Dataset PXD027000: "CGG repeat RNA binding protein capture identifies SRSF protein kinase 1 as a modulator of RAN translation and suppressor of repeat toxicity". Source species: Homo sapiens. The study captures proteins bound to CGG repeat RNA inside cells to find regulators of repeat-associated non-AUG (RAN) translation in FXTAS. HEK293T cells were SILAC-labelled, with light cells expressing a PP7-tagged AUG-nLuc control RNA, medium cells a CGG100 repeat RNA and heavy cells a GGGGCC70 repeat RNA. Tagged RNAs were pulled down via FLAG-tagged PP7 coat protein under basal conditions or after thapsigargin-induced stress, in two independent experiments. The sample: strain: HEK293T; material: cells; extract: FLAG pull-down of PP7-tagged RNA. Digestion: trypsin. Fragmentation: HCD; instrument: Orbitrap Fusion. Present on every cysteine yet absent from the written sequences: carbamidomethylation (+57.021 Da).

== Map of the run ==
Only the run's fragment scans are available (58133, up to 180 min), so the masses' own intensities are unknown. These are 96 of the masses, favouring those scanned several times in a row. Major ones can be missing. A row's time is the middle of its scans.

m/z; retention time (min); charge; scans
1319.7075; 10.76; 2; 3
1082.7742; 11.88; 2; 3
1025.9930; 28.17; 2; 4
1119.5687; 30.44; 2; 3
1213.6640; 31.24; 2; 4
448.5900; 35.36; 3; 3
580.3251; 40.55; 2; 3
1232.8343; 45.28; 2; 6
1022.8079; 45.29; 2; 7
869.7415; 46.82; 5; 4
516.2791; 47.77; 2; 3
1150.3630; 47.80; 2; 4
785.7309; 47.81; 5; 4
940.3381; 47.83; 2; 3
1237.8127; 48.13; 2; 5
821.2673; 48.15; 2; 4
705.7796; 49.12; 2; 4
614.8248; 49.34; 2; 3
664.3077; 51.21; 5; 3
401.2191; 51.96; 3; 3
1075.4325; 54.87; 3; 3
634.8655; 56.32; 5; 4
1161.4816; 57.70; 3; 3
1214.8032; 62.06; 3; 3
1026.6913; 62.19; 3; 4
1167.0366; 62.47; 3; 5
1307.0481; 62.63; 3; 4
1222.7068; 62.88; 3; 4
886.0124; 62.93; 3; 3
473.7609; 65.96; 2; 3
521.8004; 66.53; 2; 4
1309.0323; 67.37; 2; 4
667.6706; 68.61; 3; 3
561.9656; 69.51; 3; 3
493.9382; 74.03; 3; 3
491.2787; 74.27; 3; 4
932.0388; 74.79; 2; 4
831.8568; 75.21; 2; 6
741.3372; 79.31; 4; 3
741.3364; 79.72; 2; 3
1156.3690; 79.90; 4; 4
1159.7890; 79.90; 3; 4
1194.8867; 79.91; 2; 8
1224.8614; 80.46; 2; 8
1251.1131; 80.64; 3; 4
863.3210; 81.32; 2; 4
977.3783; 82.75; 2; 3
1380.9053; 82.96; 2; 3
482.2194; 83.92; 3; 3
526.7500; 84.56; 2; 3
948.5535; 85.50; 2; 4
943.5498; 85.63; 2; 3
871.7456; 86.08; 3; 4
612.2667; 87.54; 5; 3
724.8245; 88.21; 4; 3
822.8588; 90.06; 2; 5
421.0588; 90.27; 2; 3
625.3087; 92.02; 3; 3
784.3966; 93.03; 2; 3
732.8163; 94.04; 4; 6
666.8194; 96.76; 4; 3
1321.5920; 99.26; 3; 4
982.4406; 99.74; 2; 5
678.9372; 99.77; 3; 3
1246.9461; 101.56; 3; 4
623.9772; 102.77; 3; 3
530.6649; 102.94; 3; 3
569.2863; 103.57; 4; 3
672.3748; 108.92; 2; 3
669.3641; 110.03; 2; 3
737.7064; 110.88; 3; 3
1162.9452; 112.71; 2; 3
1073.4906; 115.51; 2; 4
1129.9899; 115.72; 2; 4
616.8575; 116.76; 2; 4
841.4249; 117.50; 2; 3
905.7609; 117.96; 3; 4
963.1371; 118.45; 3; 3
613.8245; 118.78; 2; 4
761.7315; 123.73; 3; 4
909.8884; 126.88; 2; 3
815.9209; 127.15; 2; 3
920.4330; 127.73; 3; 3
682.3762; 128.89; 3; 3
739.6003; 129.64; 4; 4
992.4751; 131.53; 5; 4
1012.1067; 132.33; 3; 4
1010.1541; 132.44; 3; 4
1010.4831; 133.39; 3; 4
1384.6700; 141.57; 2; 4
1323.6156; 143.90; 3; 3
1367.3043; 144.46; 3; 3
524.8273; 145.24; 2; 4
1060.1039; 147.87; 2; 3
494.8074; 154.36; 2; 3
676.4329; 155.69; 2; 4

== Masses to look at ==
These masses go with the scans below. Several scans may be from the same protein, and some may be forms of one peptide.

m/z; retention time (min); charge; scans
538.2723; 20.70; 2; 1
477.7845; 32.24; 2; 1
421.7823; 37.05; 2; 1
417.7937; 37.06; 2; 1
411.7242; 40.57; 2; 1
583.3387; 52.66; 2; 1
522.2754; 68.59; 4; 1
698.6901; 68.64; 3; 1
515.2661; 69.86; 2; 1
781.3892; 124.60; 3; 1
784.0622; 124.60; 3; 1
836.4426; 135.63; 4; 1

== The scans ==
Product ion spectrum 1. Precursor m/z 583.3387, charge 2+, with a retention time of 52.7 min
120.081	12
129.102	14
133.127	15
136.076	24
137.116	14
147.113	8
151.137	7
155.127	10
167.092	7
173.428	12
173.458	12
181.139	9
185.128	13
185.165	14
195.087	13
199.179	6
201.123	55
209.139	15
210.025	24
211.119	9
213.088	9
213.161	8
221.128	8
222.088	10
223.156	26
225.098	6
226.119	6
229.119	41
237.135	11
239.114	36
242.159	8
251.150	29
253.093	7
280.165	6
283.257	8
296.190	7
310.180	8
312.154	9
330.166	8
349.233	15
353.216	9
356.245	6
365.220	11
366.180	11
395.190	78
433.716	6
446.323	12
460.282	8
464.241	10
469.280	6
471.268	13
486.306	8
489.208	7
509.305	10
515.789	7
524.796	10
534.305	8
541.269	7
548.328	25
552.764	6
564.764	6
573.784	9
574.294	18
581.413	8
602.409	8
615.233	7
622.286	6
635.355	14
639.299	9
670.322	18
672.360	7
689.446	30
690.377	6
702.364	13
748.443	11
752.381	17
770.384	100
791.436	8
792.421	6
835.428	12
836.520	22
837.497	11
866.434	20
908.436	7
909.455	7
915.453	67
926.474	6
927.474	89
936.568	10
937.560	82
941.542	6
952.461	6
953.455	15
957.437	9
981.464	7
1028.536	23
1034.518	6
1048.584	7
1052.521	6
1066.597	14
Assignments: y(1) +K[Label:2H(4)] (151.137), y(2) +K[Label:2H(4)] (283.257), y(3) +Y (446.323), y(5) +GV (602.409), y(6) +S (689.446), y(7) +F (836.520), y(8) +T (937.560), y(8)^2+ (469.280), y(9) +E (1066.597), b(2) +VE (229.119), b(3) +T (330.166), y(1)-H2O (133.127), y(8)-H2O^2+ (460.282), y(9)-H2O (1048.584), y(9)-H2O^2+ (524.796), b(3)-H2O (312.154), a(2) (201.123), Imm-F (120.081), Imm-Y (136.076)
Plausible peptides:
  VETFSGVYK[Label:2H(4)]K[Label:2H(4)]	99%

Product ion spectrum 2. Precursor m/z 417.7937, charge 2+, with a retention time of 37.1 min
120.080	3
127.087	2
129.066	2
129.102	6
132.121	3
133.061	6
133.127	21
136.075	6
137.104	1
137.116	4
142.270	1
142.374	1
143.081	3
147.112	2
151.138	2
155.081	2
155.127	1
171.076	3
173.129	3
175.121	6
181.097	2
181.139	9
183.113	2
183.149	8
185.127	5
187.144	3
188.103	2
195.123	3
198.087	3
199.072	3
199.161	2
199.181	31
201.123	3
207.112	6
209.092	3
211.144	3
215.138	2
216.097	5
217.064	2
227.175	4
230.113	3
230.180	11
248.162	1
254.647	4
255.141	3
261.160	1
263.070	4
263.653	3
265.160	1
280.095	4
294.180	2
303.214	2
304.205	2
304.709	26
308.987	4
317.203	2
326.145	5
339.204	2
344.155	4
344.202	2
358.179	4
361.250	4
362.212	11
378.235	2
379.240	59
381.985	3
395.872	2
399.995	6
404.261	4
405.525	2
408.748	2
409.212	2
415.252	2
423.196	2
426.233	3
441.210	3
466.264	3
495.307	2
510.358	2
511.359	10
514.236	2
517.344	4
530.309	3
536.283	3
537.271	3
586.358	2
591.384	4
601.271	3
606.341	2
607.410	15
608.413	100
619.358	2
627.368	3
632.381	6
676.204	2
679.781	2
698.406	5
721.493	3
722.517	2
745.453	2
Assignments: y(1) +R[Label:13C(6)] (181.139), y(3) +PT (379.240), y(4) +K[Label:2H(4)] (511.359), y(5) +P (608.413), y(5)^2+ (304.709), y(6) +L (721.493), y(6)^2+ (361.250), b(2) +IL (227.175), y(2)-NH3 (265.160), y(3)-NH3 (362.212), y(5)-NH3 (591.384), a(2) (199.181), internal LP-CO (183.149), internal LP (211.144), internal PK[Label:2H(4)] (230.180)
Plausible peptides:
  ILPK[Label:2H(4)]PTR[Label:13C(6)]	99%

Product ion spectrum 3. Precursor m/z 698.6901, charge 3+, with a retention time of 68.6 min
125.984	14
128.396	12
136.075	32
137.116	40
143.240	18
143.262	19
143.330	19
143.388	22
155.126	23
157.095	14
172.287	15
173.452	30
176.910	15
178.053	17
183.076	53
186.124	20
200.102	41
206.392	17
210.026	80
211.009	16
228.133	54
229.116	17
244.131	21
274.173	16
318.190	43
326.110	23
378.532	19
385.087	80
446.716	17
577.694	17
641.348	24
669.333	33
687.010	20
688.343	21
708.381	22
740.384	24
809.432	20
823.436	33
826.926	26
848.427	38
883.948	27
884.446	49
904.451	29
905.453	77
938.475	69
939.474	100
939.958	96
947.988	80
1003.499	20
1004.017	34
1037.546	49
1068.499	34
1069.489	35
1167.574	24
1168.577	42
Assignments: y(1) +K[Label:13C(6)15N(2)] (155.126), y(2) +Y (318.190), y(6) (708.381), y(7) +T (809.432), y(8) +E (938.475), y(9) +V (1037.546), y(14)^2+ (826.926), y(15)^2+ +N (883.948), y(16)^2+ +Q (947.988), b(2) +AQ (200.102), y(1)-H2O (137.116), y(16)-NH3^2+ (939.474), y(17)-NH3^2+ (1003.499), b(2)-NH3 (183.076), internal SGV (244.131), Imm-Y (136.075), y(15)^2+ iso1 (884.446)
Plausible peptides:
  AQQNNVEHK[Label:13C(6)15N(2)]VETFSGVYK[Label:13C(6)15N(2)]	99%

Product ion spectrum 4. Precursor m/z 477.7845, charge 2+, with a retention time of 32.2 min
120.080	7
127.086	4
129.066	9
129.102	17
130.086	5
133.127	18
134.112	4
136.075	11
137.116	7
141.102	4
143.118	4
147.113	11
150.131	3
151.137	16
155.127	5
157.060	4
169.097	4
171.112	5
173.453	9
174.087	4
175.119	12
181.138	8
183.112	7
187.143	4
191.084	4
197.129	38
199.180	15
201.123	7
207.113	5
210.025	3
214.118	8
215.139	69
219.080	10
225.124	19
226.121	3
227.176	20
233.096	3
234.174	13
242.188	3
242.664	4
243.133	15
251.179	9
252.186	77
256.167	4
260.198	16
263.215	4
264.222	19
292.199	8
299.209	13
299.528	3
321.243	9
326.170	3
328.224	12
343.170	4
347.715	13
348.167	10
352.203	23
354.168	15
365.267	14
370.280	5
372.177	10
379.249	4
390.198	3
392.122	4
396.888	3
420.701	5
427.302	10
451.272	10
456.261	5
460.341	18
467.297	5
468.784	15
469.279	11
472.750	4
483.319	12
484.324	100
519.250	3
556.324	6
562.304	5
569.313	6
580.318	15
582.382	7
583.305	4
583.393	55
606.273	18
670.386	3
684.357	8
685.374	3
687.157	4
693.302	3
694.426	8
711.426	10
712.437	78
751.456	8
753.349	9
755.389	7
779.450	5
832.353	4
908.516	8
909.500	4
Assignments: y(1) +K[Label:2H(4)] (151.137), y(3) +GR[Label:13C(6)] (370.280), y(4) +G (427.302), y(5) +G (484.324), y(5)^2+ (242.664), y(6) +V (583.393), y(6)^2+ (292.199), y(7) +E (712.437), b(2) +EI (243.133), b(3) +E (372.177), y(1)-H2O (133.127), y(1)-NH3 (134.112), y(5)-NH3 (467.297), y(7)-H2O (694.426), y(7)-H2O^2+ (347.715), b(2)-H2O (225.124), b(3)-H2O (354.168), a(2) (215.139), precursor-H2O^2+ (468.784), internal VGG (214.118)
Plausible peptides:
  EIEVGGGR[Label:13C(6)]K[Label:2H(4)]	99%

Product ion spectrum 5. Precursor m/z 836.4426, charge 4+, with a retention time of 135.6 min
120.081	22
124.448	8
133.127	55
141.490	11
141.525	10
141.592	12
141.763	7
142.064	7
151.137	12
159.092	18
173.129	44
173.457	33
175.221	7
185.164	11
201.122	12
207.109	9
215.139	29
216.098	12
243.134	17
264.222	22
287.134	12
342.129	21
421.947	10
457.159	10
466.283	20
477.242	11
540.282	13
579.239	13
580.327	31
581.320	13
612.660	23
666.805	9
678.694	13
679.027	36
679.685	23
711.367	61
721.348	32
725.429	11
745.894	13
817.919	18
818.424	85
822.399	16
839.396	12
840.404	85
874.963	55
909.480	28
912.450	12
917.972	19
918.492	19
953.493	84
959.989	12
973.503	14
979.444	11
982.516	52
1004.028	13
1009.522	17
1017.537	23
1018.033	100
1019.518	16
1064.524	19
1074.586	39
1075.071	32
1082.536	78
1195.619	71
Assignments: y(1) +K[Label:2H(4)] (151.137), y(2) +L (264.222), y(4) +SD (466.283), y(5) +N (580.327), y(6) +M (711.367), y(7) +E (840.404), y(8) +L (953.493), y(8)^2+ (477.242), y(9) +E (1082.536), y(10) +L (1195.619), y(19)^2+ (1064.524), b(15)^2+ (818.424), b(16)^2+ +I (874.963), b(17)^2+ +S (918.492), b(17)^3+ (612.660), b(18)^2+ +Q (982.516), b(19)^2+ +A (1018.033), b(19)^3+ (679.027), b(20)^2+ +L (1074.586), y(1)-H2O (133.127), y(7)-H2O (822.399), y(13)-NH3^2+ (745.894), y(17)-NH3^2+ (917.972), b(17)-H2O^2+ (909.480), b(18)-H2O^2+ (973.503), b(19)-NH3^2+ (1009.522), a(2) (185.164), internal IS-CO (173.129), internal IS (201.122), internal LE-CO (215.139), internal SQ (216.098), internal LE (243.134), internal SQA (287.134), internal PDE (342.129), Imm-F (120.081)
Plausible peptides:
  IVK[Label:2H(4)]PNGEK[Label:2H(4)]PDEFESGISQALLELEMNSDLK[Label:2H(4)]	99%

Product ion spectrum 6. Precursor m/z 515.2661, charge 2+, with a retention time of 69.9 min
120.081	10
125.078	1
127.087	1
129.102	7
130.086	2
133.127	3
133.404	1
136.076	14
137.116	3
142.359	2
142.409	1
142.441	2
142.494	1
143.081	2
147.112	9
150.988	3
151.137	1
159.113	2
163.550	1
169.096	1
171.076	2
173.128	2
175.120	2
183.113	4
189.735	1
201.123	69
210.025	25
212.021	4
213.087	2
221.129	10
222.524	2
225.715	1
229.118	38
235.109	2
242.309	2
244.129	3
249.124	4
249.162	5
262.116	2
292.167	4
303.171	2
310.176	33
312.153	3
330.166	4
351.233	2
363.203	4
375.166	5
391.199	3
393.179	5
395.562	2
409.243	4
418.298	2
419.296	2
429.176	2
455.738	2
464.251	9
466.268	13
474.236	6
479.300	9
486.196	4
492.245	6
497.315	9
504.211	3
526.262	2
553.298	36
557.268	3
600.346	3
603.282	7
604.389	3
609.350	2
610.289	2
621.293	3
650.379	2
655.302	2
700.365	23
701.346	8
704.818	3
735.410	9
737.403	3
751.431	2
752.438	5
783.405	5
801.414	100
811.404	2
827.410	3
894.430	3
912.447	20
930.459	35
Relative to scan 1, this peptide measures about 136.15 Da lighter. Recurring here: scan 1's b(2) and b(3). Shifted by that mass: scan 1's y(2) to 147.112 (y(1) here), y(3) to 310.176 (y(2) here), y(5) to 466.268 (y(4) here), y(6) to 553.298 (y(5) here), y(7) to 700.365 (y(6) here).
Assignments: y(1) +K (147.112), y(2) +Y (310.176), y(3) +V (409.243), y(4) +G (466.268), y(5) +S (553.298), y(6) +F (700.365), y(7) +T (801.414), y(8) +E (930.459), b(2) +VE (229.118), b(3) +T (330.166), b(6) +FSG (621.293), y(1)-H2O (129.102), y(1)-NH3 (130.086), y(2)-H2O (292.167), y(7)-H2O (783.405), y(8)-H2O (912.447), b(3)-H2O (312.153), b(6)-H2O (603.282), a(2) (201.123), internal TF-CO (221.129), internal FS (235.109), internal SGV (244.129), internal TF (249.124), internal FSGV (391.199), internal TFSG (393.179), Imm-F (120.081), Imm-Y (136.076)
Plausible peptides:
  VETFSGVYK	99%

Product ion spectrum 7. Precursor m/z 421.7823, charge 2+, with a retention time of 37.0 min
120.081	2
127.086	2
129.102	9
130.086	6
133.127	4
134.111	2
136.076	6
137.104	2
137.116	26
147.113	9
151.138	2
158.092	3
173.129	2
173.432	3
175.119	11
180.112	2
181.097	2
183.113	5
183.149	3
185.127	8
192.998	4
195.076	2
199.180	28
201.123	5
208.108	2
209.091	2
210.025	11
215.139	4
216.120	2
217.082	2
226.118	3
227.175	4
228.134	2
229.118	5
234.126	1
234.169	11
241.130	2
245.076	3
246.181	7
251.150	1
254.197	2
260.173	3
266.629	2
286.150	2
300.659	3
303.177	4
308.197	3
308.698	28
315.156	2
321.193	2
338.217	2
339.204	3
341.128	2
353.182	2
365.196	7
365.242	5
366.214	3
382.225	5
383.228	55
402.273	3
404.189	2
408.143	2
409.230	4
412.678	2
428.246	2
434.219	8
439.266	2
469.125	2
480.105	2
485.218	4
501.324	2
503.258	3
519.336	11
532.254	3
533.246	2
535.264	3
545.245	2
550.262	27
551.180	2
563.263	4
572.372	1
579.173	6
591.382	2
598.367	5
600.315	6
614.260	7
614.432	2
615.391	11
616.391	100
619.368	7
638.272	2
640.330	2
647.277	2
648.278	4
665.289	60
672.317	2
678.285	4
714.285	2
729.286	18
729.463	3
Compared with scan 2, this peptide measures about 7.98 Da heavier. The peaks in common include that scan's b(2). Moved by the same mass, divided by the ion's charge: scan 2's y(4) to 519.336, y(5) to 616.391, y(5)^2+ to 308.698, y(6)^2+ to 365.242.
Assignments: y(1) +R[Label:13C(6)15N(4)] (185.127), y(3) +PT (383.228), y(4) +K[Label:13C(6)15N(2)] (519.336), y(4)^2+ (260.173), y(5) +P (616.391), y(5)^2+ (308.698), y(6)^2+ +L (365.242), b(2) +IL (227.175), y(4)-H2O (501.324), a(2) (199.180)
Plausible peptides:
  ILPK[Label:13C(6)15N(2)]PTR[Label:13C(6)15N(4)]	98%

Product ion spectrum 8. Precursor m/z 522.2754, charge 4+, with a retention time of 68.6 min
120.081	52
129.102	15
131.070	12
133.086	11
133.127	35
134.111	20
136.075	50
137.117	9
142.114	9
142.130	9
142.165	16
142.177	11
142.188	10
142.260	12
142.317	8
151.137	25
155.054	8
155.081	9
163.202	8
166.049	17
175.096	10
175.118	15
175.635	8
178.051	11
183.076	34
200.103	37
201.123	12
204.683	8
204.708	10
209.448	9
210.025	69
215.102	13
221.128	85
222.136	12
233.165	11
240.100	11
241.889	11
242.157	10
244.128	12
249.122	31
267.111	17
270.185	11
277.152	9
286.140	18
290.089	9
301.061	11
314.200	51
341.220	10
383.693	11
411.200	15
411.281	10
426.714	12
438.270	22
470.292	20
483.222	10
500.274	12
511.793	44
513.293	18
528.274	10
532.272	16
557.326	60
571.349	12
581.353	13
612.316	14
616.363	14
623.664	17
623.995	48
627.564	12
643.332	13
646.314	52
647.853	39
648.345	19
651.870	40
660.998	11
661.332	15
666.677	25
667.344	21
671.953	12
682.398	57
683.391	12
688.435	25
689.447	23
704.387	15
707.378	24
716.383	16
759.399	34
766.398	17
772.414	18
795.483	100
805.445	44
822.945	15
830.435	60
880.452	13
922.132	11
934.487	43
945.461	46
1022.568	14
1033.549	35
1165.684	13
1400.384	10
Assignments: y(1) +K[Label:2H(4)] (151.137), y(2) +Y (314.200), y(4) +GV (470.292), y(5) +S (557.326), y(6) +F (704.387), y(7) +T (805.445), y(8) +E (934.487), y(9) +V (1033.549), y(10) +K[Label:2H(4)] (1165.684), y(11)^2+ +H (651.870), y(12)^2+ +E (716.383), y(14)^2+ +NV (822.945), b(2) +AQ (200.103), y(1)-H2O (133.127), y(1)-NH3 (134.111), y(12)-H2O^2+ (707.378), b(2)-NH3 (183.076), internal SGV (244.128), Imm-F (120.081), Imm-Y (136.075)
Plausible peptides:
  AQQNNVEHK[Label:2H(4)]VETFSGVYK[Label:2H(4)]	99%

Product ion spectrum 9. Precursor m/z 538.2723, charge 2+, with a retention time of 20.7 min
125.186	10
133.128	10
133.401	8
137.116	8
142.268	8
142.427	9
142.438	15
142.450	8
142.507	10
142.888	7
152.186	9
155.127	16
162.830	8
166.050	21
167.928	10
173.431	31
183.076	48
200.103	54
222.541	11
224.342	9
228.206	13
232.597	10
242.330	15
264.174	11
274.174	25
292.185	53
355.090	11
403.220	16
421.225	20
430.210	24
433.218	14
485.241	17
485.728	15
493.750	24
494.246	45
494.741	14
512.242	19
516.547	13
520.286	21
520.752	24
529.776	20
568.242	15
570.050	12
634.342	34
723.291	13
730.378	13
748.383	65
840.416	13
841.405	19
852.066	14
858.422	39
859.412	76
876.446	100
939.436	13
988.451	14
Assignments: y(1) +K[Label:13C(6)15N(2)] (155.127), y(2) +H (292.185), y(3) +E (421.225), y(5) +NV (634.342), y(6) +N (748.383), y(7) +Q (876.446), b(2) +AQ (200.103), y(1)-H2O (137.116), y(2)-H2O (274.174), y(3)-H2O (403.220), y(6)-H2O (730.378), y(7)-H2O (858.422), y(7)-NH3 (859.412), y(7)-NH3^2+ (430.210), y(8)-H2O^2+ (493.750), y(8)-NH3^2+ (494.246), b(2)-NH3 (183.076)
Plausible peptides:
  AQQNNVEHK[Label:13C(6)15N(2)]	99%

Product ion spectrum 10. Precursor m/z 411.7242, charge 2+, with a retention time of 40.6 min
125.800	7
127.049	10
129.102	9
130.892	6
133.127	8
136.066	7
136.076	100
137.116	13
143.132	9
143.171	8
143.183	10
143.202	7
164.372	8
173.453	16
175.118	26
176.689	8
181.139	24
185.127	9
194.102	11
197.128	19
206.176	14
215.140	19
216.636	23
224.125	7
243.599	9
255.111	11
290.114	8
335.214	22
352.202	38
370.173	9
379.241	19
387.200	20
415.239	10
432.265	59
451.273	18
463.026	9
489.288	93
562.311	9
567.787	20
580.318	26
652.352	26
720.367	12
Relative to scan 4, the neutral mass is about 132.12 Da lighter. Shifted by that mass: scan 4's y(5) to 352.202 (y(4) here), y(6) to 451.273 (y(5) here), y(7) to 580.318 (y(6) here).
Assignments: y(1) +R[Label:13C(6)] (181.139), y(4) +GGG (352.202), y(5) +V (451.273), y(6) +E (580.318), y(6)-H2O (562.311), a(2) (215.140)
Plausible peptides:
  EIEVGGGR[Label:13C(6)]	99%

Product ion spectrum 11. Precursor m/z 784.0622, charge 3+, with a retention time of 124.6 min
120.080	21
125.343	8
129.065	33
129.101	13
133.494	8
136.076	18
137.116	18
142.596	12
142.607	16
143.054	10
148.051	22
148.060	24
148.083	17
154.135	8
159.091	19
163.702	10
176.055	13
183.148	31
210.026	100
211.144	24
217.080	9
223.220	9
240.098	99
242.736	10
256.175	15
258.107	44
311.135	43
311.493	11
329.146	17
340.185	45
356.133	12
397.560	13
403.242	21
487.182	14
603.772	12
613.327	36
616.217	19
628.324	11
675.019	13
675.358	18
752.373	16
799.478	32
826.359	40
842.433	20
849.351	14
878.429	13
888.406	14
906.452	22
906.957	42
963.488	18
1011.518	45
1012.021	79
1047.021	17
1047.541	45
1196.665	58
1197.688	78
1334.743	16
Assignments: y(2) +TK[Label:13C(6)15N(2)] (256.175), y(3) +F (403.242), y(7) (799.478), y(12) (1196.665), y(17)^2+ (906.452), y(19)^2+ +PL (1011.518), y(20)^2+ +A (1047.021), b(2) +EQ (258.107), b(3) +A (329.146), y(1)-H2O (137.116), b(2)-H2O (240.098), b(3)-H2O (311.135), internal PLE (340.185), Imm-F (120.080), y(17)^2+ iso1 (906.957), y(19)^2+ iso1 (1012.021)
Plausible peptides:
  EQAPLEMSMHPAASAPLSVFTK[Label:13C(6)15N(2)]	90%

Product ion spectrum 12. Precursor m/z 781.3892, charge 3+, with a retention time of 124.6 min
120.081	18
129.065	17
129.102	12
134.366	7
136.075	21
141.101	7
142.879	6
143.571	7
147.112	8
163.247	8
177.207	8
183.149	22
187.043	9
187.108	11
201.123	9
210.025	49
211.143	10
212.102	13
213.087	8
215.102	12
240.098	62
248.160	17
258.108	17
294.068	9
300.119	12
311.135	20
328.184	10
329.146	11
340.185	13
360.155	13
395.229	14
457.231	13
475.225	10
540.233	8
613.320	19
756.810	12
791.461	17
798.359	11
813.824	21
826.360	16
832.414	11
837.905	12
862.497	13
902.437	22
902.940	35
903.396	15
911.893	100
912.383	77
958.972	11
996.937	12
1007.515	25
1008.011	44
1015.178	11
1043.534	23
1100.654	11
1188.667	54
Against scan 11, this peptide measures about 8.02 Da lighter. Shared peaks include scan 11's b(2) and b(3). Moved by the same mass, divided by the ion's charge: that scan's y(2) to 248.160, y(3) to 395.229, y(7) to 791.461, y(12) to 1188.667, y(17)^2+ to 902.437.
Assignments: y(1) +K (147.112), y(2) +T (248.160), y(3) +F (395.229), y(7) (791.461), y(8) +A (862.497), y(12) (1188.667), y(16)^2+ (837.905), y(17)^2+ +E (902.437), y(18)^2+ +L (958.972), y(19)^2+ +P (1007.515), b(2) +EQ (258.108), b(3) +A (329.146), y(1)-H2O (129.102), b(2)-H2O (240.098), b(3)-H2O (311.135), internal PLE (340.185), Imm-F (120.081), y(17)^2+ iso1 (902.940), y(19)^2+ iso1 (1008.011)
Plausible peptides:
  EQAPLEMSMHPAASAPLSVFTK	99%

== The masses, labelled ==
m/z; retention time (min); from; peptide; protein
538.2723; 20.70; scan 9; AQQNNVEHK[Label:13C(6)15N(2)]; RPS7
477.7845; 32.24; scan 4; EIEVGGGR[Label:13C(6)]K[Label:2H(4)]; RPS7
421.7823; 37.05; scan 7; ILPK[Label:13C(6)15N(2)]PTR[Label:13C(6)15N(4)]; RPS7
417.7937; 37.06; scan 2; ILPK[Label:2H(4)]PTR[Label:13C(6)]; RPS7
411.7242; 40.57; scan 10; EIEVGGGR[Label:13C(6)]; RPS7
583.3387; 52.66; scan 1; VETFSGVYK[Label:2H(4)]K[Label:2H(4)]; RPS7
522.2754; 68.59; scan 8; AQQNNVEHK[Label:2H(4)]VETFSGVYK[Label:2H(4)]; RPS7
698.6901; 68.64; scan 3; AQQNNVEHK[Label:13C(6)15N(2)]VETFSGVYK[Label:13C(6)15N(2)]; RPS7
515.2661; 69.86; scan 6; VETFSGVYK; RPS7
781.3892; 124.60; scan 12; EQAPLEMSMHPAASAPLSVFTK; TAF2
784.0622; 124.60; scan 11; EQAPLEMSMHPAASAPLSVFTK[Label:13C(6)15N(2)]; TAF2
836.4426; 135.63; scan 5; IVK[Label:2H(4)]PNGEK[Label:2H(4)]PDEFESGISQALLELEMNSDLK[Label:2H(4)]; RPS7

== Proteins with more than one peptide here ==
- Scans 1, 2, 3, 4, 5, 6, 7, 8, 9 and 10: 8 peptides of Small ribosomal subunit protein eS7 (RPS7, P62081). These scans cover residues 8-37, 50-58, 100-106 and 161-179 of its 194 residues.